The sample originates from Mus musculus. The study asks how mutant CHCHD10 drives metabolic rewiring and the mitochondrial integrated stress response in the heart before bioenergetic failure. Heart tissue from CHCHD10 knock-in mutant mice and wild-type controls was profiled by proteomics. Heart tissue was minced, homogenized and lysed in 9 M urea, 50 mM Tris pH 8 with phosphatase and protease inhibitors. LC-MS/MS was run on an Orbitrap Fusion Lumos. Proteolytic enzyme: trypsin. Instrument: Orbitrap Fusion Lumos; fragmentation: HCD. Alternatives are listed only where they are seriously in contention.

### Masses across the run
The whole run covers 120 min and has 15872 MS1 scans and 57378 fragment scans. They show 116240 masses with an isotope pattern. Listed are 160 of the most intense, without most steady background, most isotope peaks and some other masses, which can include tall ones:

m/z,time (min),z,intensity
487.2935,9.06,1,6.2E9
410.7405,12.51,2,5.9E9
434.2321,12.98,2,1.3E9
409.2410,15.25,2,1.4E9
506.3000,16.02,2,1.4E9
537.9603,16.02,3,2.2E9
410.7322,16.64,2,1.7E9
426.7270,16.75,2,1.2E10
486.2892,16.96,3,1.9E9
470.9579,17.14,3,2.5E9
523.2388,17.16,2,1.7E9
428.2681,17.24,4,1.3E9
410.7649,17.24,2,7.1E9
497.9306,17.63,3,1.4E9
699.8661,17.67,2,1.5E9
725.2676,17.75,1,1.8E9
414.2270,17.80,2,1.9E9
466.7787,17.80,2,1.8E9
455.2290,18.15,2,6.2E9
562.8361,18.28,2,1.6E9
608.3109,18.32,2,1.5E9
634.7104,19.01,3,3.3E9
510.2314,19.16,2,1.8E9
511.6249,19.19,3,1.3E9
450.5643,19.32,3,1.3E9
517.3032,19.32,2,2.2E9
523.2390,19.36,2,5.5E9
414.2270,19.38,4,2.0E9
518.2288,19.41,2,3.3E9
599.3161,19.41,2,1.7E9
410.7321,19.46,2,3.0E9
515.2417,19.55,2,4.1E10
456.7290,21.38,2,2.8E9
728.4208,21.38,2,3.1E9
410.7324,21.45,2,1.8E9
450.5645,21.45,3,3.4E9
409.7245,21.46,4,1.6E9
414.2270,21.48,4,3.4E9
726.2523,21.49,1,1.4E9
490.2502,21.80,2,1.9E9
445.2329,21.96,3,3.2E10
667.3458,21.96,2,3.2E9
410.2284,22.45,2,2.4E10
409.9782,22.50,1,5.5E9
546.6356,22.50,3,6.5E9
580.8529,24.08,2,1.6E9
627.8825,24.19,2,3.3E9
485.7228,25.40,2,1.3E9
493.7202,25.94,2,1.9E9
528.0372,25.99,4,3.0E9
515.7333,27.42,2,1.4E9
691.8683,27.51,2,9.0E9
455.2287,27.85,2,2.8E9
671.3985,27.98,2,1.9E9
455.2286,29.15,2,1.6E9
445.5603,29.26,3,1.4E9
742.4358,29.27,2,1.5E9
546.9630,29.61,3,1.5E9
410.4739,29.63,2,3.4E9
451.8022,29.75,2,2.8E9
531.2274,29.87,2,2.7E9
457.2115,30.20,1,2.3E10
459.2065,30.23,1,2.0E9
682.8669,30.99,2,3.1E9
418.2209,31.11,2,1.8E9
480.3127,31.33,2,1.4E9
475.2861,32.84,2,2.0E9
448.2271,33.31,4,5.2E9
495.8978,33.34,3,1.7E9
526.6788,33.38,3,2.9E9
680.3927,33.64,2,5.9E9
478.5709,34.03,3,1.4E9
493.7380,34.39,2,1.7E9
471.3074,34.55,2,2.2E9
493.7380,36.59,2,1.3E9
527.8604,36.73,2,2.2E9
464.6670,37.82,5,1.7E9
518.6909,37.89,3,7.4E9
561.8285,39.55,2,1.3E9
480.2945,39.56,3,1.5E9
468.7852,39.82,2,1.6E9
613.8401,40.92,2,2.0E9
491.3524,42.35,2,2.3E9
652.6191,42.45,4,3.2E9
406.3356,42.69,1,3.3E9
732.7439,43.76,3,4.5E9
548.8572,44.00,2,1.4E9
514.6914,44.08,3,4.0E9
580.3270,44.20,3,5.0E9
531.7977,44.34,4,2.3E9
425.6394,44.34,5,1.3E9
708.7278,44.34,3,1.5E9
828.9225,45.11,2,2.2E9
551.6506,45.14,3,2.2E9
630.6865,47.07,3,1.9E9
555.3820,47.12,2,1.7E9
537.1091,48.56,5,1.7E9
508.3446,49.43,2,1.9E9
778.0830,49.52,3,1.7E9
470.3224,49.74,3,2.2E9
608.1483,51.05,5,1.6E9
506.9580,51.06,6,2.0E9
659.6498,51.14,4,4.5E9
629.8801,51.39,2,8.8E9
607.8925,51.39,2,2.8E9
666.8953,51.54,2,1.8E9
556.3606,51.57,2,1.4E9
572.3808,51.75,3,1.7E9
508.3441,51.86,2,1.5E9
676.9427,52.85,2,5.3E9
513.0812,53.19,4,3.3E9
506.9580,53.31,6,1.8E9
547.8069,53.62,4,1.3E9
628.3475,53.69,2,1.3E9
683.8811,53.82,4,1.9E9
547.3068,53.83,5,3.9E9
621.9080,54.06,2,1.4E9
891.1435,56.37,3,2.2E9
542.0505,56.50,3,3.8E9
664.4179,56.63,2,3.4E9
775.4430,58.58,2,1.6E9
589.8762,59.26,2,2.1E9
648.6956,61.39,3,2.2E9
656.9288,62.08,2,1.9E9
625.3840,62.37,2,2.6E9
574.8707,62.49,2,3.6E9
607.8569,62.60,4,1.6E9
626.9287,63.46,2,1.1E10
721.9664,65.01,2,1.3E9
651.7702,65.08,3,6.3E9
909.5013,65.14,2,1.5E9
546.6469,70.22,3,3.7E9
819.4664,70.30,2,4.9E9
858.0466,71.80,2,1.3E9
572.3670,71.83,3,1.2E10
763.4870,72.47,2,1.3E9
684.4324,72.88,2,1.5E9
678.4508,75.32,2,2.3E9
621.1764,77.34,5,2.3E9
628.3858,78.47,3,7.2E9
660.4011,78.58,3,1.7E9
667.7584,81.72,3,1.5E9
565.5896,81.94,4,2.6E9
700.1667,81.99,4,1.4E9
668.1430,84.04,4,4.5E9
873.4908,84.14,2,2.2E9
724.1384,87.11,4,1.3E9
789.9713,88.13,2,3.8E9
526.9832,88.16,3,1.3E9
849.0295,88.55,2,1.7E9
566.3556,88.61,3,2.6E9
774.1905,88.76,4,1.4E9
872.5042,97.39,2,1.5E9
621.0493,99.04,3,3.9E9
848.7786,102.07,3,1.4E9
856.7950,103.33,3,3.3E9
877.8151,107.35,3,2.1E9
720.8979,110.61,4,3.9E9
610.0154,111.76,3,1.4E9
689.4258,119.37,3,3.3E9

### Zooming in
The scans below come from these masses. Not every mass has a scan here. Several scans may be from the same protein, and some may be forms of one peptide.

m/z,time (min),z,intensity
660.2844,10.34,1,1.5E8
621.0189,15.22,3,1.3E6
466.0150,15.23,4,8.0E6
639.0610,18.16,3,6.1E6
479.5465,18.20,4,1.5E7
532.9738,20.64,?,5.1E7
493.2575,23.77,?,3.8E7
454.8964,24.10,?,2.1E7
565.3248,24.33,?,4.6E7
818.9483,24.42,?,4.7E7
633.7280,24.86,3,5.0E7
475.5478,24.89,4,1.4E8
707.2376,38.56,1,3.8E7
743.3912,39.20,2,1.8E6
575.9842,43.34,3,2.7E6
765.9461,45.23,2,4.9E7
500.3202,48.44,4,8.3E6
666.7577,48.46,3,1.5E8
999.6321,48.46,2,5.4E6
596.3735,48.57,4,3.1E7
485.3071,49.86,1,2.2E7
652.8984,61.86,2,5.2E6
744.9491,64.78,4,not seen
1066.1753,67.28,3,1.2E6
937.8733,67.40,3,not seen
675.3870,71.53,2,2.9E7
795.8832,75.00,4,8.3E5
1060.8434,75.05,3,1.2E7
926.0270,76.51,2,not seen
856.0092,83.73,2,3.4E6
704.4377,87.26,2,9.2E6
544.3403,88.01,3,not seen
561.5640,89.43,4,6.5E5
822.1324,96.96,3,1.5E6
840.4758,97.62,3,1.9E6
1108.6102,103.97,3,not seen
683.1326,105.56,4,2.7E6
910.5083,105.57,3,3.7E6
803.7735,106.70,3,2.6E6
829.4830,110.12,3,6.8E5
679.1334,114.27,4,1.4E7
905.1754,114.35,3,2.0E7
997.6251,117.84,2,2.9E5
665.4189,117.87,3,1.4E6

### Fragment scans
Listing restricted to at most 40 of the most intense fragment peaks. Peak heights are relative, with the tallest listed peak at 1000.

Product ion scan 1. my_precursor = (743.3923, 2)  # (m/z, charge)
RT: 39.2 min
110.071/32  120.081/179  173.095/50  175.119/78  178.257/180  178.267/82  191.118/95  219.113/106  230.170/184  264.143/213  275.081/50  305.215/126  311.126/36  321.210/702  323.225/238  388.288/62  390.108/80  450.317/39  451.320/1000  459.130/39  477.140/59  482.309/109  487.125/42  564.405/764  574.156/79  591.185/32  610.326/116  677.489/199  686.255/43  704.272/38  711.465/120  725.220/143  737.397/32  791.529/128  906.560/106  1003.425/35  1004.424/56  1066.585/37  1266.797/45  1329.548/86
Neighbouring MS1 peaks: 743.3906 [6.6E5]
Explained peaks: 451.32 y1, 564.41 y2, 677.49 y3, 791.53 y4, 906.56 y5, 1066.59 y6, 219.11 b2, 191.12 a2, 275.08 int. GGC(+57.02), 390.11 int. C(+57.02)DN, 120.08 imm. F, 305.22 tag ion
Top hit: FASGGC(+57.02)DNLIK(+304.21) (prob. 0.99)
From: Protein SEC13 homolog (Sec13, Q9D1M0)

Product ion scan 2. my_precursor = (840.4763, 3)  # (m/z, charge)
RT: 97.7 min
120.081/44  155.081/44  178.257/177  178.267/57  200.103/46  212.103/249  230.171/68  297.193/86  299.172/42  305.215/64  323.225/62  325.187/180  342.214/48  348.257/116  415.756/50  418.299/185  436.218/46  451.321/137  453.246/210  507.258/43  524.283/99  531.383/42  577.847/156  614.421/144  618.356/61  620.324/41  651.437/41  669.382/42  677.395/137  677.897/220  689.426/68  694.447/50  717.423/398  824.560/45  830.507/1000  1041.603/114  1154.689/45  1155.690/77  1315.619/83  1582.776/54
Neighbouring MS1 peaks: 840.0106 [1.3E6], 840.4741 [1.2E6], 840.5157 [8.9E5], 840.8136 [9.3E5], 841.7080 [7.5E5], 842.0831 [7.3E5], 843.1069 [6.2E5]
Explained peaks: 1315.62 y11, 1582.78 y14, 418.30 b1, 614.42 b3, 824.56 b5, 305.22 tag ion
Top hit: (+304.21)-IPVPILPGLPMNN(+0.98)HGNYIVR (prob. 0.25); or (+304.21)-IPVPILPGLPMN(+0.98)NHGNYIVR (prob. 0.20); or (+304.21)-IPVPILPGLPMNNHGN(+0.98)YIVR (prob. 0.20)
The doubt is over which residue is modified.
From: Electron transfer flavoprotein-ubiquinone oxidoreductase, mitochondrial (Etfdh, Q921G7), if the peptide is right

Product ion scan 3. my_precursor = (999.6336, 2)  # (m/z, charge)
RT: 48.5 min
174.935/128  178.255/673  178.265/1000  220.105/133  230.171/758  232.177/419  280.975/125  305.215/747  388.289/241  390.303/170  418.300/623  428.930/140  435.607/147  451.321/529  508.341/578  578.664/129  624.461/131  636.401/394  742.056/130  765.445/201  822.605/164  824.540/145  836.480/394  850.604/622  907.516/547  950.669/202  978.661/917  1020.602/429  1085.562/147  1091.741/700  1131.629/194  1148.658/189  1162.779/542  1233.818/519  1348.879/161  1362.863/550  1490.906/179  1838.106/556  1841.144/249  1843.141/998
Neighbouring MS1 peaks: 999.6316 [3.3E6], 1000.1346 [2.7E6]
Explained peaks: 451.32 y1, 508.34 y2, 636.40 y3, 765.45 y4, 836.48 y5, 907.52 y6, 1020.60 y7, 1148.66 y8, 418.30 b1, 850.60 b2, 978.66 b3, 1091.74 b4, 1162.78 b5, 1233.82 b6, 1362.86 b7, 1490.91 b8, 1131.63 y8-NH3, 390.30 a1, 822.61 a2, 950.67 a3, 305.22 tag ion
Top hit: (+304.21)-LK(+304.21)QLAAEQGK(+304.21) (prob. 0.99)
From: Electron transfer flavoprotein-ubiquinone oxidoreductase, mitochondrial (Etfdh, Q921G7)

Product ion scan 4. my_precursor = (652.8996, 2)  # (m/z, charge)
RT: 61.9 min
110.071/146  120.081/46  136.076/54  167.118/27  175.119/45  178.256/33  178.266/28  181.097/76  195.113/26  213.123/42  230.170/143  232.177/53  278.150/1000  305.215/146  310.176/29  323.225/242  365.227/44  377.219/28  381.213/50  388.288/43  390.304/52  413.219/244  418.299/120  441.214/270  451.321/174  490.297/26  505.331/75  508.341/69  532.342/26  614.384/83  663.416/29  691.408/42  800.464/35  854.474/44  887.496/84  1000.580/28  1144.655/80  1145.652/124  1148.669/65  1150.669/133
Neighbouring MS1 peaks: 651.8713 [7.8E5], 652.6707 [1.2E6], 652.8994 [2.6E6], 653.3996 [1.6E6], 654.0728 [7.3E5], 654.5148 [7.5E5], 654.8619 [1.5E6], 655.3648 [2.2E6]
Explained peaks: no assignments
Top hit: unidentified

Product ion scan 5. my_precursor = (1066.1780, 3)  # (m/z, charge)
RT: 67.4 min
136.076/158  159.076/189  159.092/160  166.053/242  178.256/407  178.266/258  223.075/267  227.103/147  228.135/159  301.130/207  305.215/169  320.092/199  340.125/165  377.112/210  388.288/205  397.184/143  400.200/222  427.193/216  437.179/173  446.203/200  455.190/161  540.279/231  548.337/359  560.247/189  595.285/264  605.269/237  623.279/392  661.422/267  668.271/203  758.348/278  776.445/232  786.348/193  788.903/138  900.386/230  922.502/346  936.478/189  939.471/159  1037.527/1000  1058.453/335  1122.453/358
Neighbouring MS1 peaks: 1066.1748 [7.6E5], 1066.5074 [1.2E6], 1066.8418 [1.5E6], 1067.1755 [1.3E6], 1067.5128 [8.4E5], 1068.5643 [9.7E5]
Explained peaks: 166.05 y1, 223.08 y2, 668.27 y6, 1122.45 y12, 377.11 b3, 922.50 b5, 1037.53 b6, 788.90 b11(2+), 159.08 y2-CH4SO, 320.09 y3-NH3, 1058.45 y12-CH4SO, 400.20 int. NWV, 427.19 int. PSQN, 446.20 int. PAYN, 455.19 int. PEGGGG, 540.28 int. PSQNI, 661.42 int. DIK(+304.21), 776.45 int. DIK(+304.21)D, 136.08 imm. Y, 159.09 imm. W, 305.22 tag ion
Top hit: TC(+57.02)DIK(+304.21)DPSQNINWVVPEGGGGPAYNGM(+15.99) (prob. 0.90)
From: Electron transfer flavoprotein-ubiquinone oxidoreductase, mitochondrial (Etfdh, Q921G7)

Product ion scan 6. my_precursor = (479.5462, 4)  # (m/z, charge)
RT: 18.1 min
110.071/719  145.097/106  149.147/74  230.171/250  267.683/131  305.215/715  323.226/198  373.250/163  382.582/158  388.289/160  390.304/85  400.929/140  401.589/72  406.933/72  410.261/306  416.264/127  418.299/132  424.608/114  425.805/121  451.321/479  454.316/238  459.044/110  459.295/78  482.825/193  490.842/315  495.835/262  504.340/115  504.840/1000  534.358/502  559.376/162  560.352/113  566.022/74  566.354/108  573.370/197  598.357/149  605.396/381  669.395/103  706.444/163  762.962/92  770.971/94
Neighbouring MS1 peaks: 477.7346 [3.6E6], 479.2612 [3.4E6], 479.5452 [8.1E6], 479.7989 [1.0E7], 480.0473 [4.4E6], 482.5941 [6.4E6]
Explained peaks: 451.32 y1, 598.36 y2, 669.40 y3, 418.30 b1, 425.81 b2(2+), 454.32 b3(2+), 504.84 b4(2+), 573.37 b5(2+), 382.58 b5(3+), 416.26 b6(3+), 534.36 y2-CH4SO, 605.40 y3-CH4SO, 706.44 y4-CH4SO, 495.84 b4-H2O(2+), 390.30 a1, 110.07 imm. H, 305.22 tag ion
Top hit: (+304.21)-IK(+304.21)GTHTAM(+15.99)K(+304.21) (prob. 0.99)
From: Electron transfer flavoprotein-ubiquinone oxidoreductase, mitochondrial (Etfdh, Q921G7)

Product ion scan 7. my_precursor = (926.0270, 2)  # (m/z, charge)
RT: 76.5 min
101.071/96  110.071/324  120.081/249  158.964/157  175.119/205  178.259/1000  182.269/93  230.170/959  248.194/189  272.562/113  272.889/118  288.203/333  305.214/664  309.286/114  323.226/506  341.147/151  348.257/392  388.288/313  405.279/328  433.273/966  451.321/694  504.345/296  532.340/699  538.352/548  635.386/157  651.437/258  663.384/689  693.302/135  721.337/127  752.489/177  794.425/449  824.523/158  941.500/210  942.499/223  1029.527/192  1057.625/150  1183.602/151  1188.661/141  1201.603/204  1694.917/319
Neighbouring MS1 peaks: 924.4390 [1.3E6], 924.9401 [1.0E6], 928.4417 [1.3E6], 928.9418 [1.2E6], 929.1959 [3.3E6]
Explained peaks: 451.32 y1, 538.35 y2, 651.44 y3, 752.49 y4, 1057.63 y7, 1188.66 y8, 433.27 b1, 532.34 b2, 663.38 b3, 794.43 b4, 941.50 b5, 405.28 a1, 504.35 a2, 635.39 a3, 101.07 imm. Q, 120.08 imm. F, 305.21 tag ion, 942.50 b5 iso1
Top hit: (+304.21)-QVMMFSATLSK(+304.21) (prob. 0.99)
From: Spliceosome RNA helicase Ddx39b (Ddx39b, Q9Z1N5)

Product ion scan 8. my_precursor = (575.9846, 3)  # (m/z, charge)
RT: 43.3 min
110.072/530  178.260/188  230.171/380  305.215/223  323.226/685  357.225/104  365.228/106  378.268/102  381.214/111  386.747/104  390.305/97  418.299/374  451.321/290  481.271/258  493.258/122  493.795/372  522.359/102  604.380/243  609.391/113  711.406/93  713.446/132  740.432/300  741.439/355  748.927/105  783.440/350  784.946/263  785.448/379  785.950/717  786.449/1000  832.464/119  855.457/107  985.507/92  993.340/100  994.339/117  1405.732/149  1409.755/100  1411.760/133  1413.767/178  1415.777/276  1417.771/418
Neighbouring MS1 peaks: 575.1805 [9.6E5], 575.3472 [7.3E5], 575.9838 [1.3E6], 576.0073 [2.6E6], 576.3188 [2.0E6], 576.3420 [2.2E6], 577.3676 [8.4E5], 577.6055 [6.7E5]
Explained peaks: no assignments
Top hit: no reliable match

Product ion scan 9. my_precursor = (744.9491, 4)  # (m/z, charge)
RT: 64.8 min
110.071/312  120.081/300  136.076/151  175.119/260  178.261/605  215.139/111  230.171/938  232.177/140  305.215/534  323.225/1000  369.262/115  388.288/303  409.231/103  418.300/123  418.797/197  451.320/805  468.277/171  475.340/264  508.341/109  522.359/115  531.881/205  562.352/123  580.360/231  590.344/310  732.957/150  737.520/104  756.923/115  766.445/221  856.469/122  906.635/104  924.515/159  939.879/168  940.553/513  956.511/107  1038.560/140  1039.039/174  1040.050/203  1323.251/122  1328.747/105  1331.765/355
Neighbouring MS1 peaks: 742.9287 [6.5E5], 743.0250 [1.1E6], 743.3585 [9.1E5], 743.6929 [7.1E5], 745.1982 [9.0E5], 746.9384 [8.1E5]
Explained peaks: 451.32 y1, 580.36 y2, 766.45 y3, 924.52 y5, 1038.56 y6, 737.52 b1, 369.26 b1(2+), 418.80 b2(2+), 475.34 b3(2+), 531.88 b4(2+), 562.35 y2-H2O, 856.47 y9-NH3(2+), 305.22 tag ion
Top hit: (+304.21)-K(+304.21)VIIWK(+304.21)EENGTWEK(+304.21) (prob. 0.99)
From: Protein SEC13 homolog (Sec13, Q9D1M0)

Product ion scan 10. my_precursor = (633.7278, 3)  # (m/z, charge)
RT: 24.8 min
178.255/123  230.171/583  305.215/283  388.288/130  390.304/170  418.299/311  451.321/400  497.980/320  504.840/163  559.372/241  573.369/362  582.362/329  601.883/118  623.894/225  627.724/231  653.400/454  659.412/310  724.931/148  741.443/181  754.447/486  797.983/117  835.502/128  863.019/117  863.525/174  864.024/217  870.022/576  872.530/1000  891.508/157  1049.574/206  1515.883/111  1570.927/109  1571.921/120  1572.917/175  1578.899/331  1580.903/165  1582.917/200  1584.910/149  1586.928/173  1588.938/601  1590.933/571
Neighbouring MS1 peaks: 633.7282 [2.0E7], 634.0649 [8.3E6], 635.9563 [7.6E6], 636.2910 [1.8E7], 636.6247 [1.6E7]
Compared with scan 6, the neutral mass is about 15.99 Da lighter. Shared peaks include scan 6's b1, b4(2+), b5(2+) and y1. Shifted by that mass: that scan's y2 to 582.36, y3 to 653.40.
Explained peaks: 451.32 y1, 582.36 y2, 653.40 y3, 754.45 y4, 891.51 y5, 1049.57 y7, 741.44 y8(2+), 418.30 b1, 504.84 b4(2+), 573.37 b5(2+), 623.89 b6(2+), 659.41 b7(2+), 724.93 b8(2+), 390.30 a1, 627.72 prec-H2O(3+), 305.22 tag ion
Top hit: (+304.21)-IK(+304.21)GTHTAMK(+304.21) (prob. 0.99)
From: Electron transfer flavoprotein-ubiquinone oxidoreductase, mitochondrial (Etfdh, Q921G7)

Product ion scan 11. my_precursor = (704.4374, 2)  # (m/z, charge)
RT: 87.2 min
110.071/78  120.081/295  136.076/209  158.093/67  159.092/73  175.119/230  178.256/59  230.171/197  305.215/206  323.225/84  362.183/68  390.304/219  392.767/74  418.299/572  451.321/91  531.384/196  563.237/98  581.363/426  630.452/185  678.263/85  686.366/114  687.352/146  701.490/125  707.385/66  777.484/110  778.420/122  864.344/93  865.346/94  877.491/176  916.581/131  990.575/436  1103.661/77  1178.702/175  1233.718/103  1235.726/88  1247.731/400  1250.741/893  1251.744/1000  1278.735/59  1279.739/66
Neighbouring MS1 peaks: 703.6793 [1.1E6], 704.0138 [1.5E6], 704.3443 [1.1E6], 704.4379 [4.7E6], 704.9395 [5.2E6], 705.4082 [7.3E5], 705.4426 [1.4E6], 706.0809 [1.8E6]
Explained peaks: 175.12 y1, 707.39 y6, 778.42 y7, 877.49 y8, 990.58 y9, 418.30 b1, 531.38 b2, 630.45 b3, 701.49 b4, 916.58 b6, 158.09 y1-NH3, 362.18 y3-NH3, 390.30 a1, 120.08 imm. F, 305.22 tag ion
Top hit: (+304.21)-ILVATNLFGR (prob. 0.99)
From: Spliceosome RNA helicase Ddx39b (Ddx39b, Q9Z1N5) (or a close relative)

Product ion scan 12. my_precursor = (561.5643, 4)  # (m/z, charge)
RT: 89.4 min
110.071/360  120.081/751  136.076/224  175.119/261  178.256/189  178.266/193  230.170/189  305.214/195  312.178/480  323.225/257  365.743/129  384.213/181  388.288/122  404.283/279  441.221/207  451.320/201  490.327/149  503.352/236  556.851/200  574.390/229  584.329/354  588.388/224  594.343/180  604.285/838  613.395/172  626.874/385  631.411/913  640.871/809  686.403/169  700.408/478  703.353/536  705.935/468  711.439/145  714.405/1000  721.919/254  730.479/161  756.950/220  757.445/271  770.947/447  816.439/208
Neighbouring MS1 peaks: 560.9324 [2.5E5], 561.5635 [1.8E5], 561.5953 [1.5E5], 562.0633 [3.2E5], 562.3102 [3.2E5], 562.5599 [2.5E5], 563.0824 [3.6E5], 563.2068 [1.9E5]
Explained peaks: 175.12 y1, 312.18 y2, 441.22 y3, 604.29 y4, 703.35 y5, 816.44 y6, 584.33 b7(2+), 640.87 b8(2+), 714.41 b9(2+), 770.95 b10(2+), 110.07 imm. H, 120.08 imm. F, 136.08 imm. Y, 305.21 tag ion
Top hit: (+304.21)-FTVDRPFLFLVYEHR (prob. 0.99)
From: Heparin cofactor 2 (Serpind1, P49182)

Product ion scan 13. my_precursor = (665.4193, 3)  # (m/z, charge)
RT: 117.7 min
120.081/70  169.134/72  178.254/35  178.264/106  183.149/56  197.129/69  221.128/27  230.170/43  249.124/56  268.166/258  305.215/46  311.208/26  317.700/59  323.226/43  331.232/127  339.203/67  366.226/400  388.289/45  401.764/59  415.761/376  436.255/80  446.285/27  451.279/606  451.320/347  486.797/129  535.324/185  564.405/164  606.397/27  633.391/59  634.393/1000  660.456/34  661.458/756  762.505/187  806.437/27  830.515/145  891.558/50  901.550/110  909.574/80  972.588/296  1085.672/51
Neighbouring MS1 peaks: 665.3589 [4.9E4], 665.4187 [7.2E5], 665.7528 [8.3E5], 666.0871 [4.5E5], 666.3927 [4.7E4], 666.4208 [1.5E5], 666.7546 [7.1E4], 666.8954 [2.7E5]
Explained peaks: 451.32 y1, 564.41 y2, 661.46 y3, 331.23 y3(2+), 762.51 y4, 909.57 y5, 436.26 b1, 535.32 b2, 634.39 b3, 830.52 b5, 901.55 b6, 972.59 b7, 1085.67 b8, 891.56 y5-H2O, 446.29 y5-H2O(2+), 606.40 a3, 169.13 int. VP-CO, 197.13 int. VP, 221.13 int. FT-CO, 249.12 int. FT, 268.17 int. PVA, 339.20 int. PVAA, 120.08 imm. F, 305.22 tag ion
Top hit: (+304.21)-MVVPVAALFTPLK(+304.21) (prob. 0.99)
From: Protein transport protein Sec23A (Sec23a, Q01405)

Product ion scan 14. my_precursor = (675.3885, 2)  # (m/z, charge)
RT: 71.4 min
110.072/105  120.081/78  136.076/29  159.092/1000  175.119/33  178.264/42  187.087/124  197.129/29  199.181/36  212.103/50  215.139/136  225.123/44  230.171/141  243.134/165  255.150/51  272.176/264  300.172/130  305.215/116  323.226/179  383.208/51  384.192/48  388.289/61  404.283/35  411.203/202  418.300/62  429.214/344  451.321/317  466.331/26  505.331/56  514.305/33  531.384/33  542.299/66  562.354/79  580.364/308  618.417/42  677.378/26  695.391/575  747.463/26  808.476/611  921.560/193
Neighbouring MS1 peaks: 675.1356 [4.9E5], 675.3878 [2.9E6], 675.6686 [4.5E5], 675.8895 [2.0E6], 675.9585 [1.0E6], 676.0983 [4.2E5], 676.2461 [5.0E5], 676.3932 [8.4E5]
Explained peaks: 451.32 y1, 580.36 y2, 695.39 y3, 808.48 y4, 921.56 y5, 243.13 b2, 429.21 b3, 542.30 b4, 562.35 y2-H2O, 677.38 y3-H2O, 225.12 b2-H2O, 411.20 b3-H2O, 215.14 a2, 514.31 a4, 272.18 int. LW-CO, 300.17 int. LW, 159.09 imm. W, 305.22 tag ion
Top hit: ELWIIDEK(+304.21) (prob. 0.99)
From: Electron transfer flavoprotein-ubiquinone oxidoreductase, mitochondrial (Etfdh, Q921G7)

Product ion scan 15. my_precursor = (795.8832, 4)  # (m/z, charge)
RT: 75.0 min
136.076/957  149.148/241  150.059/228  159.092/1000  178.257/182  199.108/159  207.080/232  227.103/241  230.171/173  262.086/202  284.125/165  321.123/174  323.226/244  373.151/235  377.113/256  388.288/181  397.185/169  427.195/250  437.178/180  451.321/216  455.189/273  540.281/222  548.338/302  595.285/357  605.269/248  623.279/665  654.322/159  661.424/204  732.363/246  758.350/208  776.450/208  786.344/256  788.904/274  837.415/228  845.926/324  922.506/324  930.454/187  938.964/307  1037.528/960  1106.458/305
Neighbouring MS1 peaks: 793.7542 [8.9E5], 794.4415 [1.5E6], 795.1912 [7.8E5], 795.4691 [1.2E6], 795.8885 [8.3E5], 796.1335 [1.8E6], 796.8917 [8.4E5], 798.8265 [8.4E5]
Compared with scan 5, this peptide measures about 16.01 Da lighter. Recurring here: that scan's b3, b5, b6 and b11(2+). Shifted by that mass: that scan's y12 to 1106.46.
Explained peaks: 150.06 y1, 207.08 y2, 321.12 y3, 1106.46 y12, 262.09 b2, 377.11 b3, 922.51 b5, 1037.53 b6, 732.36 b10(2+), 788.90 b11(2+), 845.93 b12(2+), 938.96 b13(2+), 837.42 b12-NH3(2+), 930.45 b13-NH3(2+), 199.11 int. PE-CO, 227.10 int. PE, 284.13 int. PEG, 427.20 int. PSQN, 455.19 int. PEGGGG, 540.28 int. PSQNI, 548.34 int. K(+304.21)D, 654.32 int. PSQNIN, 661.42 int. DIK(+304.21), 776.45 int. DIK(+304.21)D, 136.08 imm. Y, 159.09 imm. W
Top hit: TC(+57.02)DIK(+304.21)DPSQNINWVVPEGGGGPAYNGM (prob. 0.90)
From: Electron transfer flavoprotein-ubiquinone oxidoreductase, mitochondrial (Etfdh, Q921G7)

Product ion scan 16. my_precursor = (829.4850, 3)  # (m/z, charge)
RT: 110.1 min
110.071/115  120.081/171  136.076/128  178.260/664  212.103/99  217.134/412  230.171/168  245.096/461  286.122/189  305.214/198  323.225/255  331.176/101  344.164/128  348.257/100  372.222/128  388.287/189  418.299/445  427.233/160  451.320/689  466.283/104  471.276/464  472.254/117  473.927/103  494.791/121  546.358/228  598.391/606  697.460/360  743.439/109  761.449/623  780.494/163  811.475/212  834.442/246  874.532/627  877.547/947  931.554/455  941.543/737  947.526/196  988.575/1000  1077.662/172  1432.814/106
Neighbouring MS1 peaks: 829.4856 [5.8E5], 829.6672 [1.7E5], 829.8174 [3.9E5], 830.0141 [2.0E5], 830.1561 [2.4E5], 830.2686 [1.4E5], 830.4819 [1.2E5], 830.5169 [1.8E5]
Explained peaks: 451.32 y1, 598.39 y2, 697.46 y3, 941.54 y5, 471.28 y5(2+), 418.30 b1, 546.36 b2, 761.45 b4, 874.53 b5, 931.55 b6, 988.58 b7, 1432.81 b11, 780.49 y4-CH4SO, 877.55 y5-CH4SO, 1077.66 y7-CH4SO, 743.44 b4-H2O, 212.10 int. GGP, 245.10 int. PM(+15.99), 344.16 int. PM(+15.99)V, 120.08 imm. F, 305.21 tag ion
Top hit: (+304.21)-IQSQIGGPFLSLPM(+15.99)VFK(+304.21) (prob. 0.99)
From: Mitochondrial nicotinamide adenine dinucleotide transporter SLC25A51 (Slc25a51, Q5HZI9)

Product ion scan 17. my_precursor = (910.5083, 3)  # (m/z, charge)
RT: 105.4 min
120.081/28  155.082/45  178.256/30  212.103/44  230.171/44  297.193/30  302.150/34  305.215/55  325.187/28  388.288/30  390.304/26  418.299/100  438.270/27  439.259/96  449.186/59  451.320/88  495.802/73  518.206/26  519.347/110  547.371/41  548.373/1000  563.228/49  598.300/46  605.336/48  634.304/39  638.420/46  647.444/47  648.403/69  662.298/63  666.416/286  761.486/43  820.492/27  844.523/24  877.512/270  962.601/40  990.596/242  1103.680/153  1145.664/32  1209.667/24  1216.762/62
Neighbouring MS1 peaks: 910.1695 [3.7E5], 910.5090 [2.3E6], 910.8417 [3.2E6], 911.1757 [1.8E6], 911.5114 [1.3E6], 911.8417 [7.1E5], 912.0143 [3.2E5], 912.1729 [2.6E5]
Explained peaks: 451.32 y1, 548.37 y2, 647.44 y3, 761.49 y4, 1209.67 y8, 605.34 y8(2+), 418.30 b1, 519.35 b2, 666.42 b3, 820.49 b5, 877.51 b6, 990.60 b7, 1103.68 b8, 1216.76 b9, 844.52 y5-CH4SO, 1145.66 y8-CH4SO, 648.40 b3-H2O, 390.30 a1, 638.42 a3, 962.60 a7, 155.08 int. PG, 212.10 int. PGG, 302.15 int. FPG, 325.19 int. PGGL, 438.27 int. PGGLL, 449.19 int. PGFM(+15.99), 563.23 int. PGFM(+15.99)N, 662.30 int. PGFM(+15.99)NV, 120.08 imm. F, 305.22 tag ion
Top hit: (+304.21)-LTFPGGLLIGC(+57.02)SPGFM(+15.99)NVPK(+304.21) (prob. 0.98)
From: Electron transfer flavoprotein-ubiquinone oxidoreductase, mitochondrial (Etfdh, Q921G7)

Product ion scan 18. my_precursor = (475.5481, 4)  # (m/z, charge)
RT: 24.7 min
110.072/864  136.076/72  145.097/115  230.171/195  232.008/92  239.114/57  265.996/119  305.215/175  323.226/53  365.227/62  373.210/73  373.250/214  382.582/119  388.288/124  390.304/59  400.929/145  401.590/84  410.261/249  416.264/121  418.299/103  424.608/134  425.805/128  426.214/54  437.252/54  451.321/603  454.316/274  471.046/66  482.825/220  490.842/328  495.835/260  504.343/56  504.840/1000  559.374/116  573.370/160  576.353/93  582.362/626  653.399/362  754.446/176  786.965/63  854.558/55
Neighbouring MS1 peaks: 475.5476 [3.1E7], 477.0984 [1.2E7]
The same neutral mass as scan 10, at another charge and at about the same time. The peaks in common include scan 10's b1, b4(2+), b5(2+), y1, y2, y3 and y4.
Explained peaks: 451.32 y1, 582.36 y2, 653.40 y3, 754.45 y4, 418.30 b1, 425.81 b2(2+), 454.32 b3(2+), 504.84 b4(2+), 573.37 b5(2+), 382.58 b5(3+), 416.26 b6(3+), 437.25 y5-H2O(2+), 495.84 b4-H2O(2+), 390.30 a1, 471.05 prec-H2O(4+), 239.11 int. TH, 110.07 imm. H, 305.22 tag ion
Top hit: (+304.21)-IK(+304.21)GTHTAMK(+304.21) (prob. 0.99)
From: Electron transfer flavoprotein-ubiquinone oxidoreductase, mitochondrial (Etfdh, Q921G7)

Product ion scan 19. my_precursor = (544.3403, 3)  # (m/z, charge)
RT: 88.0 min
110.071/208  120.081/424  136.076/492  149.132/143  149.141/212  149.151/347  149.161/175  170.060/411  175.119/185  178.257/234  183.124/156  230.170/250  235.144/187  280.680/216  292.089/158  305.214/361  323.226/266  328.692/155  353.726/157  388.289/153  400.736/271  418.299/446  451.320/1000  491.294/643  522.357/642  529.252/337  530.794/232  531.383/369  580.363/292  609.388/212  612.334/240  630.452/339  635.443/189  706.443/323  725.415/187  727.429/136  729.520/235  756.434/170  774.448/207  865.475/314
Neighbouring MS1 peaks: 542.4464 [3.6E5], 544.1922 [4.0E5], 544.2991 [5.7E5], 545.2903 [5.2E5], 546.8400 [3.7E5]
Explained peaks: 451.32 y1, 522.36 y2, 635.44 y3, 612.33 b3, 725.42 b4, 865.48 b6-H2O, 136.08 imm. Y, 305.21 tag ion
Top hit: (+304.21)-GYSLASLLAK(+304.21) (prob. 0.99)
From: Dual E2 ubiquitin-conjugating enzyme/E3 ubiquitin-protein ligase BIRC6 (Birc6, O88738)

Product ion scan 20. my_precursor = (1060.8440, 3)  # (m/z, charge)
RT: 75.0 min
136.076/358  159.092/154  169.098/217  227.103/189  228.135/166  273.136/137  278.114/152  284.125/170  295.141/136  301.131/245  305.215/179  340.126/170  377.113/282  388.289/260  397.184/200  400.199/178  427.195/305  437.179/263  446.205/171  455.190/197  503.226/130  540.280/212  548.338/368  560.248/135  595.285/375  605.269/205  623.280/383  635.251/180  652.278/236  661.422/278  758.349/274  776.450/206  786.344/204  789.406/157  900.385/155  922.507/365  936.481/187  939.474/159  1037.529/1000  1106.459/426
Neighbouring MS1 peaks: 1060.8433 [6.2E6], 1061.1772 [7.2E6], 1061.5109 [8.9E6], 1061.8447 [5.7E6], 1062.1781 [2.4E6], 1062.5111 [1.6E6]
Same neutral mass as scan 15, at another charge and at about the same time. Shared peaks include scan 15's b3, b5, b6 and y12.
Explained peaks: 652.28 y6, 1106.46 y12, 377.11 b3, 922.51 b5, 1037.53 b6, 635.25 y6-NH3, 284.13 int. PEG, 400.20 int. NWV, 427.20 int. PSQN, 446.21 int. PAYN, 455.19 int. PEGGGG, 503.23 int. PAYNG, 540.28 int. PSQNI, 661.42 int. DIK(+304.21), 776.45 int. DIK(+304.21)D, 136.08 imm. Y, 159.09 imm. W, 305.22 tag ion
Top hit: TC(+57.02)DIK(+304.21)DPSQNINWVVPEGGGGPAYNGM (prob. 0.60)
From: Electron transfer flavoprotein-ubiquinone oxidoreductase, mitochondrial (Etfdh, Q921G7), if the peptide is right

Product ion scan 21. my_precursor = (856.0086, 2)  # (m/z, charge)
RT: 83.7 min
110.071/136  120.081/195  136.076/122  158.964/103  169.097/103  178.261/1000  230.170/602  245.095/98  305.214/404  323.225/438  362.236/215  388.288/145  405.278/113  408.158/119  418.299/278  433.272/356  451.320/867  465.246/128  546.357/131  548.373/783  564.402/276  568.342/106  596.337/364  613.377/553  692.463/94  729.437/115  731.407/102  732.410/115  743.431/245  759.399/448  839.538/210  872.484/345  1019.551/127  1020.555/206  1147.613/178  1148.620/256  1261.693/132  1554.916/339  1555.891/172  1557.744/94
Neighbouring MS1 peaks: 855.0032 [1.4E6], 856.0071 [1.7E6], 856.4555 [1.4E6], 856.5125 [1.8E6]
Explained peaks: 451.32 y1, 564.40 y2, 692.46 y3, 839.54 y4, 596.34 b2, 759.40 b3, 872.48 b4, 1019.55 b5, 1147.61 b6, 568.34 a2, 731.41 a3, 120.08 imm. F, 136.08 imm. Y, 305.21 tag ion
Top hit: (+304.21)-YQYLFQIK(+304.21) (prob. 0.35); or (+304.21)-YQYFLQIK(+304.21) (prob. 0.35)
These differ by one swap of neighbours.

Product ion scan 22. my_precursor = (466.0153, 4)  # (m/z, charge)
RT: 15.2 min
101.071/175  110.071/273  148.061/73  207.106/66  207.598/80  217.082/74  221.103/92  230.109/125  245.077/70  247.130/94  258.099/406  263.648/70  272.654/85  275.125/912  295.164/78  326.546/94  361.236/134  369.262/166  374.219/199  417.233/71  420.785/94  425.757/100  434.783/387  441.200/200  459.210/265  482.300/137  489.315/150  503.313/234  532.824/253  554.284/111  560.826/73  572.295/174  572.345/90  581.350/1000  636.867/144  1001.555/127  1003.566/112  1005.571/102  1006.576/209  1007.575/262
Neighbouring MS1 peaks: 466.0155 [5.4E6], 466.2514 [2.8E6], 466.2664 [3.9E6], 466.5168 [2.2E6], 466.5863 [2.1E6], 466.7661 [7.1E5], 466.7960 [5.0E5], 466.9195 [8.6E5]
Explained peaks: 361.24 y4(2+), 425.76 y5(2+), 482.30 y6(2+), 532.82 y7(2+), 581.35 y8(2+), 275.13 b2, 459.21 b4, 230.11 b4(2+), 572.30 b5, 572.35 y8-H2O(2+), 636.87 y9-NH3(2+), 441.20 b4-H2O, 221.10 b4-H2O(2+), 554.28 b5-H2O, 247.13 a2, 101.07 imm. Q, 110.07 imm. H
Top hit: HHPSIQPTLEGGK(+304.21)R (prob. 0.99)
From: Electron transfer flavoprotein-ubiquinone oxidoreductase, mitochondrial (Etfdh, Q921G7)

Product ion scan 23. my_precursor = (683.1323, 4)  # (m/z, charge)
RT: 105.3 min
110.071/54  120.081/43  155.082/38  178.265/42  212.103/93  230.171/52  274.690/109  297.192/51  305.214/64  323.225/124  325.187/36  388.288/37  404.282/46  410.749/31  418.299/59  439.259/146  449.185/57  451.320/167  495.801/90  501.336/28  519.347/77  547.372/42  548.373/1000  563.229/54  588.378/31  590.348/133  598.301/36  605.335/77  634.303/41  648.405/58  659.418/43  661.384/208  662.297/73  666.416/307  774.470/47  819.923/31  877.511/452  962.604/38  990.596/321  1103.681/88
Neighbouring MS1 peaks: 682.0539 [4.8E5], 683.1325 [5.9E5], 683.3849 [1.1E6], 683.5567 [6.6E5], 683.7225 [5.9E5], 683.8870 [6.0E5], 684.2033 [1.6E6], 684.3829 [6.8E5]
The same neutral mass as scan 17, in a different charge state and at about the same time. Recurring here: scan 17's b2, b3, b6, b7, b8, y1, y2 and y8(2+).
Explained peaks: 451.32 y1, 548.37 y2, 274.69 y2(2+), 605.34 y8(2+), 418.30 b1, 519.35 b2, 666.42 b3, 877.51 b6, 990.60 b7, 1103.68 b8, 501.34 b2-H2O, 648.41 b3-H2O, 962.60 a7, 155.08 int. PG, 212.10 int. PGG, 325.19 int. PGGL, 449.19 int. PGFM(+15.99), 563.23 int. PGFM(+15.99)N, 662.30 int. PGFM(+15.99)NV, 120.08 imm. F, 305.21 tag ion
Top hit: (+304.21)-LTFPGGLLIGC(+57.02)SPGFM(+15.99)NVPK(+304.21) (prob. 0.90)
From: Electron transfer flavoprotein-ubiquinone oxidoreductase, mitochondrial (Etfdh, Q921G7)

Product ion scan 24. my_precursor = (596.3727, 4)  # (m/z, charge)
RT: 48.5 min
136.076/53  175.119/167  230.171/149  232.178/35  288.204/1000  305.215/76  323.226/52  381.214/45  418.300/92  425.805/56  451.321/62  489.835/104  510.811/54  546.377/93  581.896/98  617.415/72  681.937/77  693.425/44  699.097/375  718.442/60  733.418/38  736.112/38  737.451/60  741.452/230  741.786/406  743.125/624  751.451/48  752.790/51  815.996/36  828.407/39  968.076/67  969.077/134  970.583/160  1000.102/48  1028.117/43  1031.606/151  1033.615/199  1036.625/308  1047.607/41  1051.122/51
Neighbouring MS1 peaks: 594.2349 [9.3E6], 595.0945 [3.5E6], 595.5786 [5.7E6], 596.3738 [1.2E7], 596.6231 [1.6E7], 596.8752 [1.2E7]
Explained peaks: 175.12 y1, 288.20 y2, 510.81 y6(2+), 418.30 b1, 425.81 b2(2+), 489.84 b3(2+), 546.38 b4(2+), 581.90 b5(2+), 617.42 b6(2+), 681.94 b7(2+), 699.10 b11(3+), 737.45 b8-NH3(2+), 718.44 int. GK(+304.21)DI, 733.42 int. QGK(+304.21)D, 305.22 tag ion
Top hit: (+304.21)-LK(+304.21)QLAAEQGK(+304.21)DIR (prob. 0.99)
From: Electron transfer flavoprotein-ubiquinone oxidoreductase, mitochondrial (Etfdh, Q921G7)

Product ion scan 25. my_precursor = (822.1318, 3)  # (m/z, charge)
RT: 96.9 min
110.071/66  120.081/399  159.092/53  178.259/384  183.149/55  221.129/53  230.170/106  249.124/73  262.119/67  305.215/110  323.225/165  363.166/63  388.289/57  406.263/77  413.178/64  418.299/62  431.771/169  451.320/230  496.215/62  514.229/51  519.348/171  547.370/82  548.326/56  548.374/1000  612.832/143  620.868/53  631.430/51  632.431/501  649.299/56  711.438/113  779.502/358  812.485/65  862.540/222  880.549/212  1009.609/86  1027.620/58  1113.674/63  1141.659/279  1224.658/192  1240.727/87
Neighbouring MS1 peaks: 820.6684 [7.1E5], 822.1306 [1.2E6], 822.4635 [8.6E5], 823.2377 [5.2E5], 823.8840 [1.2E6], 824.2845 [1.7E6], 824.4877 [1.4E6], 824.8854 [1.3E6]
Explained peaks: 451.32 y1, 548.37 y2, 711.44 y3, 812.49 y4, 1224.66 y9, 612.83 y9(2+), 406.26 b1, 519.35 b2, 632.43 b3, 779.50 b4, 880.55 b5, 1027.62 b6, 1141.66 b7, 1240.73 b8, 862.54 b5-H2O, 1009.61 b6-H2O, 221.13 int. FT-CO, 249.12 int. FT, 262.12 int. FN, 363.17 int. TFN, 413.18 int. PGSGN, 514.23 int. PGSGNT, 120.08 imm. F, 305.22 tag ion
Top hit: (+304.21)-TLLFTFNVPGSGNTYPK(+304.21) (prob. 0.99)
From: PAT complex subunit CCDC47 (Ccdc47, Q9D024)

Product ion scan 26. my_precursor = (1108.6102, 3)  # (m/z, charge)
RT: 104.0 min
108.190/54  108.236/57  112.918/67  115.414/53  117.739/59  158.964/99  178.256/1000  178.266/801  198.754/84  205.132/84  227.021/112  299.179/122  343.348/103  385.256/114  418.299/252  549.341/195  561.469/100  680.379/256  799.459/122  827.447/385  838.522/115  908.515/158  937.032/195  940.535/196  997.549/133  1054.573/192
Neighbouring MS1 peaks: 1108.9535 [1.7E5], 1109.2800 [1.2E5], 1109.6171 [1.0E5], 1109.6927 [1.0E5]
Explained peaks: 385.26 y3, 908.52 y14(2+), 937.03 y15(2+), 418.30 b1, 549.34 b2, 680.38 b3, 827.45 b4, 940.54 b5, 997.55 b6, 1054.57 b7
Top hit: (+304.21)-IMMFIGGPATQGPGMVVGDELK(+304.21)TPIR (prob. 0.90)
From: Protein transport protein Sec23A (Sec23a, Q01405)

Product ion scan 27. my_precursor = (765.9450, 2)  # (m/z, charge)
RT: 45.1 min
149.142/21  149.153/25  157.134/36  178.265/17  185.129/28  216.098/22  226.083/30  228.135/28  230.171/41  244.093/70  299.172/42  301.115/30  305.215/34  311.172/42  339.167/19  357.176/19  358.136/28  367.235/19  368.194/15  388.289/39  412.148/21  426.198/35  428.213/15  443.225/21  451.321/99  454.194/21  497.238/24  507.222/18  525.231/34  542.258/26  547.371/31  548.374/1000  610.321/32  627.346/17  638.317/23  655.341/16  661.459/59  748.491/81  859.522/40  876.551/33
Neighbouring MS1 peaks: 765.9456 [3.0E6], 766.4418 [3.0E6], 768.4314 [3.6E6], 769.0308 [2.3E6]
Explained peaks: 451.32 y1, 548.37 y2, 661.46 y3, 748.49 y4, 876.55 y5, 185.13 b2, 299.17 b3, 428.21 b4, 542.26 b6, 655.34 b7, 859.52 y5-NH3, 525.23 b6-NH3, 638.32 b7-NH3, 157.13 a2, 627.35 a7, 216.10 int. QS, 226.08 int. NE-H2O, 228.14 int. LN, 244.09 int. NE, 301.12 int. NEG, 339.17 int. LNE-H2O, 357.18 int. LNE, 358.14 int. NEGG, 305.22 tag ion
Top hit: ALNEGGLQSIPK(+304.21) (prob. 0.99)
From: Electron transfer flavoprotein-ubiquinone oxidoreductase, mitochondrial (Etfdh, Q921G7)

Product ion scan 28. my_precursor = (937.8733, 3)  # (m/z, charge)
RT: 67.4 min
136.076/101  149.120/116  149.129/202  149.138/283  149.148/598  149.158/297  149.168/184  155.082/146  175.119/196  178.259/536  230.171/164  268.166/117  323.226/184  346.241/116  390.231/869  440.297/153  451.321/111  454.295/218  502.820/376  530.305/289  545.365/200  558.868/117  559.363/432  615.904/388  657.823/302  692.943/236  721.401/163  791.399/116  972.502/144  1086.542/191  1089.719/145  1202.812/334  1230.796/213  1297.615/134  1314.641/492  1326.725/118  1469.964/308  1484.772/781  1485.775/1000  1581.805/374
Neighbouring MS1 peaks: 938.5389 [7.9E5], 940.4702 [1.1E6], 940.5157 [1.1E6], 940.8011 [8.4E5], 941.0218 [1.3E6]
Explained peaks: 175.12 y1, 721.40 y6, 972.50 y8, 1086.54 y9, 1314.64 y11, 657.82 y11(2+), 1581.81 y14, 791.40 y14(2+), 454.30 b5(2+), 502.82 b6(2+), 559.36 b7(2+), 1230.80 b8, 615.90 b8(2+), 692.94 b10(2+), 1297.62 y11-NH3, 1202.81 a8, 155.08 int. PG, 268.17 int. LPG, 136.08 imm. Y
Top hit: (+304.21)-HRIPVPILPGLPMNNHGNYIVR (prob. 0.99)
From: Electron transfer flavoprotein-ubiquinone oxidoreductase, mitochondrial (Etfdh, Q921G7)

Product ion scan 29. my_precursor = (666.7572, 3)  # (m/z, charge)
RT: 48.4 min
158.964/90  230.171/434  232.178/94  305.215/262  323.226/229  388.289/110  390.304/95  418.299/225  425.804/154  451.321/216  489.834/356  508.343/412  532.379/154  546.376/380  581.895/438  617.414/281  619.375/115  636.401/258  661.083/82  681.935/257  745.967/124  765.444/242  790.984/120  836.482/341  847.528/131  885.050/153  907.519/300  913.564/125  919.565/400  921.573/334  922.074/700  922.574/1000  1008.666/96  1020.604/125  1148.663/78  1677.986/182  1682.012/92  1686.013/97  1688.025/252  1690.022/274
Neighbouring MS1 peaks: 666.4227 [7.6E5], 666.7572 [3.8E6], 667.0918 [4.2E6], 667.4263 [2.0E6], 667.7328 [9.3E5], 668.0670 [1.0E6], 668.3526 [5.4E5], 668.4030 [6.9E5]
The same neutral mass as scan 3, at another charge and at about the same time. The peaks in common include that scan's y1, y2, y3, y4, y5, y6, y7 and y8.
Explained peaks: 451.32 y1, 508.34 y2, 636.40 y3, 765.44 y4, 836.48 y5, 907.52 y6, 1020.60 y7, 1148.66 y8, 790.98 y9(2+), 418.30 b1, 425.80 b2(2+), 489.83 b3(2+), 546.38 b4(2+), 581.90 b5(2+), 617.41 b6(2+), 681.94 b7(2+), 745.97 b8(2+), 619.38 y3-NH3, 390.30 a1, 661.08 prec-NH3(3+), 305.22 tag ion
Top hit: (+304.21)-LK(+304.21)QLAAEQGK(+304.21) (prob. 0.99)
From: Electron transfer flavoprotein-ubiquinone oxidoreductase, mitochondrial (Etfdh, Q921G7)

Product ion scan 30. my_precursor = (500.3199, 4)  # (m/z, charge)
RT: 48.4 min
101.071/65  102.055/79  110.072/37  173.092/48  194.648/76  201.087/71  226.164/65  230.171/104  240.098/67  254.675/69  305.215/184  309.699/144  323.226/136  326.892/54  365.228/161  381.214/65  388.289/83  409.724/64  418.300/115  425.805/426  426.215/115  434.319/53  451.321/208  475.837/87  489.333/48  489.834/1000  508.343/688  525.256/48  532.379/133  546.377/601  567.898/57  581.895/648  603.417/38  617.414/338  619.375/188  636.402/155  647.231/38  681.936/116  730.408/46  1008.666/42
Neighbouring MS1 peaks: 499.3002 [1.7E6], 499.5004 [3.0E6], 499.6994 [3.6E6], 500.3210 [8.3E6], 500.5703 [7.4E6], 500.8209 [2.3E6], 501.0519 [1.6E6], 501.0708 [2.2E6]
Same neutral mass as scan 29, in a different charge state and at about the same time. The peaks in common include that scan's b3(2+), b4(2+), b5(2+), b6(2+), b7(2+), y1, y2 and y3.
Explained peaks: 451.32 y1, 226.16 y1(2+), 508.34 y2, 254.68 y2(2+), 636.40 y3, 418.30 b1, 425.81 b2(2+), 489.83 b3(2+), 546.38 b4(2+), 581.90 b5(2+), 617.41 b6(2+), 681.94 b7(2+), 619.38 y3-NH3, 173.09 int. AE-CO, 201.09 int. AE, 101.07 imm. Q, 102.06 imm. E, 305.22 tag ion
Top hit: (+304.21)-LK(+304.21)QLAAEQGK(+304.21) (prob. 0.99)
From: Electron transfer flavoprotein-ubiquinone oxidoreductase, mitochondrial (Etfdh, Q921G7)

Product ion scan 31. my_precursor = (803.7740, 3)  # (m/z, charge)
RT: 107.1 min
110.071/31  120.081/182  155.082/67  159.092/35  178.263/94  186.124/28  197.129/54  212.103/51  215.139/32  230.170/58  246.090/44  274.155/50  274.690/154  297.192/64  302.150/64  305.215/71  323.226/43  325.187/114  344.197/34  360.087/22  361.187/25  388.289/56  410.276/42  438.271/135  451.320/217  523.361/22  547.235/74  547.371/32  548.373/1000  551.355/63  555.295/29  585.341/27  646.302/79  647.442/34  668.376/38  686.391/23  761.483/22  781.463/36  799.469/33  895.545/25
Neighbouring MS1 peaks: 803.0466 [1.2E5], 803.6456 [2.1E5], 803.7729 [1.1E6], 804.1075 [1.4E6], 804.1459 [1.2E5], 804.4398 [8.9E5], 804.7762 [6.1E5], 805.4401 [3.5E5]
Compared with scan 23, this peptide measures about 320.20 Da lighter. Shared peaks include scan 23's y1, y2 and y2(2+).
Explained peaks: 451.32 y1, 548.37 y2, 274.69 y2(2+), 647.44 y3, 761.48 y4, 215.14 b2, 686.39 b7, 799.47 b8, 197.13 b2-H2O, 344.20 b3-H2O, 555.30 b6-H2O, 668.38 b7-H2O, 781.46 b8-H2O, 155.08 int. PG, 212.10 int. PGG, 246.09 int. MN, 302.15 int. FPG, 325.19 int. PGGL, 438.27 int. PGGLL, 547.24 int. PGFMN, 551.36 int. PGGLLI, 646.30 int. PGFMNV, 120.08 imm. F, 305.22 tag ion
Top hit: LTFPGGLLIGC(+57.02)SPGFMNVPK(+304.21) (prob. 0.90)
From: Electron transfer flavoprotein-ubiquinone oxidoreductase, mitochondrial (Etfdh, Q921G7)

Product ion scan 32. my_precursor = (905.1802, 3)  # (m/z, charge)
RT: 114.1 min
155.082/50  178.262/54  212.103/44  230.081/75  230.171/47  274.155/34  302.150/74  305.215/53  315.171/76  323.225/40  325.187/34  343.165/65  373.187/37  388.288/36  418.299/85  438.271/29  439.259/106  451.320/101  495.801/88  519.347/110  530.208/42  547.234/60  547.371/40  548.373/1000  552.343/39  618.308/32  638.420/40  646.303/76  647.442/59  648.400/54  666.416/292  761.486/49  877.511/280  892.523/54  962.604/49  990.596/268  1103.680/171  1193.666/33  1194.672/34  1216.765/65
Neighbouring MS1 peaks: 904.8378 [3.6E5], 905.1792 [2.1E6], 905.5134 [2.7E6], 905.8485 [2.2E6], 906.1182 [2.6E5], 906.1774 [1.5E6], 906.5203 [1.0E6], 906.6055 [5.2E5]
Against scan 31, this peptide measures about 304.22 Da heavier. Shared peaks include that scan's y1, y2, y3 and y4. Shifted by that mass: that scan's b2 to 519.35, b7 to 990.60, b8 to 1103.68.
Explained peaks: 451.32 y1, 548.37 y2, 647.44 y3, 761.49 y4, 892.52 y5, 1193.67 y8, 418.30 b1, 519.35 b2, 666.42 b3, 877.51 b6, 990.60 b7, 1103.68 b8, 1216.77 b9, 648.40 b3-H2O, 638.42 a3, 962.60 a7, 155.08 int. PG, 212.10 int. PGG, 302.15 int. FPG, 325.19 int. PGGL, 438.27 int. PGGLL, 547.23 int. PGFMN, 646.30 int. PGFMNV, 305.22 tag ion, 1194.67 y8 iso1
Top hit: (+304.21)-LTFPGGLLIGC(+57.02)SPGFMNVPK(+304.21) (prob. 0.99)
From: Electron transfer flavoprotein-ubiquinone oxidoreductase, mitochondrial (Etfdh, Q921G7)

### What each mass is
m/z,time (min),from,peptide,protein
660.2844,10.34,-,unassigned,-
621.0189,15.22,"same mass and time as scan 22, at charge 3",HHPSIQPTLEGGK(+304.21)R,Etfdh
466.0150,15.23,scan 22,HHPSIQPTLEGGK(+304.21)R,Etfdh
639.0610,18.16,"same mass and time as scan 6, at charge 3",(+304.21)-IK(+304.21)GTHTAM(+15.99)K(+304.21),Etfdh
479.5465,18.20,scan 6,(+304.21)-IK(+304.21)GTHTAM(+15.99)K(+304.21),Etfdh
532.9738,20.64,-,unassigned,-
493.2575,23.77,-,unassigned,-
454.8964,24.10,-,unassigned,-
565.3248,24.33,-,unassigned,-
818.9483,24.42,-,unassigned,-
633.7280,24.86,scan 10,(+304.21)-IK(+304.21)GTHTAMK(+304.21),Etfdh
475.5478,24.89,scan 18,(+304.21)-IK(+304.21)GTHTAMK(+304.21),Etfdh
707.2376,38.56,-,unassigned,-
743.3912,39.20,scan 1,FASGGC(+57.02)DNLIK(+304.21),Sec13
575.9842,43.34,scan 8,unassigned,-
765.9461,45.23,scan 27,ALNEGGLQSIPK(+304.21),Etfdh
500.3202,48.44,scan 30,(+304.21)-LK(+304.21)QLAAEQGK(+304.21),Etfdh
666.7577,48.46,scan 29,(+304.21)-LK(+304.21)QLAAEQGK(+304.21),Etfdh
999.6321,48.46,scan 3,(+304.21)-LK(+304.21)QLAAEQGK(+304.21),Etfdh
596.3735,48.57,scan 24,(+304.21)-LK(+304.21)QLAAEQGK(+304.21)DIR,Etfdh
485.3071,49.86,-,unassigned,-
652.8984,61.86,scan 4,unassigned,-
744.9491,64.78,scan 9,(+304.21)-K(+304.21)VIIWK(+304.21)EENGTWEK(+304.21),Sec13
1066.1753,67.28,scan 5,TC(+57.02)DIK(+304.21)DPSQNINWVVPEGGGGPAYNGM(+15.99),Etfdh
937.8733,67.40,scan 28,(+304.21)-HRIPVPILPGLPMNNHGNYIVR,Etfdh
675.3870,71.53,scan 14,ELWIIDEK(+304.21),Etfdh
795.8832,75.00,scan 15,TC(+57.02)DIK(+304.21)DPSQNINWVVPEGGGGPAYNGM,Etfdh
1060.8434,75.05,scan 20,TC(+57.02)DIK(+304.21)DPSQNINWVVPEGGGGPAYNGM (uncertain),"Etfdh, if the peptide is right"
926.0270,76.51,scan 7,(+304.21)-QVMMFSATLSK(+304.21),Ddx39b
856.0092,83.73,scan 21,(+304.21)-YQYLFQIK(+304.21) (only a guess),-
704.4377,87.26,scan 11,(+304.21)-ILVATNLFGR,Ddx39b (or a close relative)
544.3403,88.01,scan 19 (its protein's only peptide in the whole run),(+304.21)-GYSLASLLAK(+304.21),Birc6 (rests on one peptide)
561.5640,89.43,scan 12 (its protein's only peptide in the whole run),(+304.21)-FTVDRPFLFLVYEHR,Serpind1 (rests on one peptide)
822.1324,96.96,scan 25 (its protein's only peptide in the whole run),(+304.21)-TLLFTFNVPGSGNTYPK(+304.21),Ccdc47 (rests on one peptide)
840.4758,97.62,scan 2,(+304.21)-IPVPILPGLPMNN(+0.98)HGNYIVR (only a guess),"Etfdh, if the peptide is right"
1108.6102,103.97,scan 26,(+304.21)-IMMFIGGPATQGPGMVVGDELK(+304.21)TPIR,Sec23a
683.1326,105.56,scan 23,(+304.21)-LTFPGGLLIGC(+57.02)SPGFM(+15.99)NVPK(+304.21),Etfdh
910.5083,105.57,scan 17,(+304.21)-LTFPGGLLIGC(+57.02)SPGFM(+15.99)NVPK(+304.21),Etfdh
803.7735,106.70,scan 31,LTFPGGLLIGC(+57.02)SPGFMNVPK(+304.21),Etfdh
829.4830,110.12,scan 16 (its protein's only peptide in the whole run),(+304.21)-IQSQIGGPFLSLPM(+15.99)VFK(+304.21),Slc25a51 (rests on one peptide)
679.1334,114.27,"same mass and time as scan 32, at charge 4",(+304.21)-LTFPGGLLIGC(+57.02)SPGFMNVPK(+304.21),Etfdh
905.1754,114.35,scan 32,(+304.21)-LTFPGGLLIGC(+57.02)SPGFMNVPK(+304.21),Etfdh
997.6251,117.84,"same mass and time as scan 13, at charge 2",(+304.21)-MVVPVAALFTPLK(+304.21),Sec23a
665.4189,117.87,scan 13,(+304.21)-MVVPVAALFTPLK(+304.21),Sec23a

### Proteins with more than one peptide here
- Scans 1 and 9: 2 peptides of Protein SEC13 homolog (Sec13, Q9D1M0). These scans cover residues 82-95 and 182-192 of its 322 residues.
- Scans 3, 5, 6, 10, 14, 15, 17, 18, 22, 23, 24, 27, 28, 29, 30, 31 and 32: 9 peptides of Electron transfer flavoprotein-ubiquinone oxidoreductase, mitochondrial (Etfdh, Q921G7). These scans cover residues 86-98, 153-174, 276-283, 344-357, 364-404 and 590-616 of its 616 residues. Scans 2 and 20 may belong here too.
- Scans 7 and 11: 2 peptides of Spliceosome RNA helicase Ddx39b (Ddx39b, Q9Z1N5). These scans cover residues 223-233 and 340-349 of its 428 residues. 1 of the peptides could also come from a close relative.
- Scans 13 and 26: 2 peptides of Protein transport protein Sec23A (Sec23a, Q01405). These scans cover residues 34-46 and 286-311 of its 765 residues.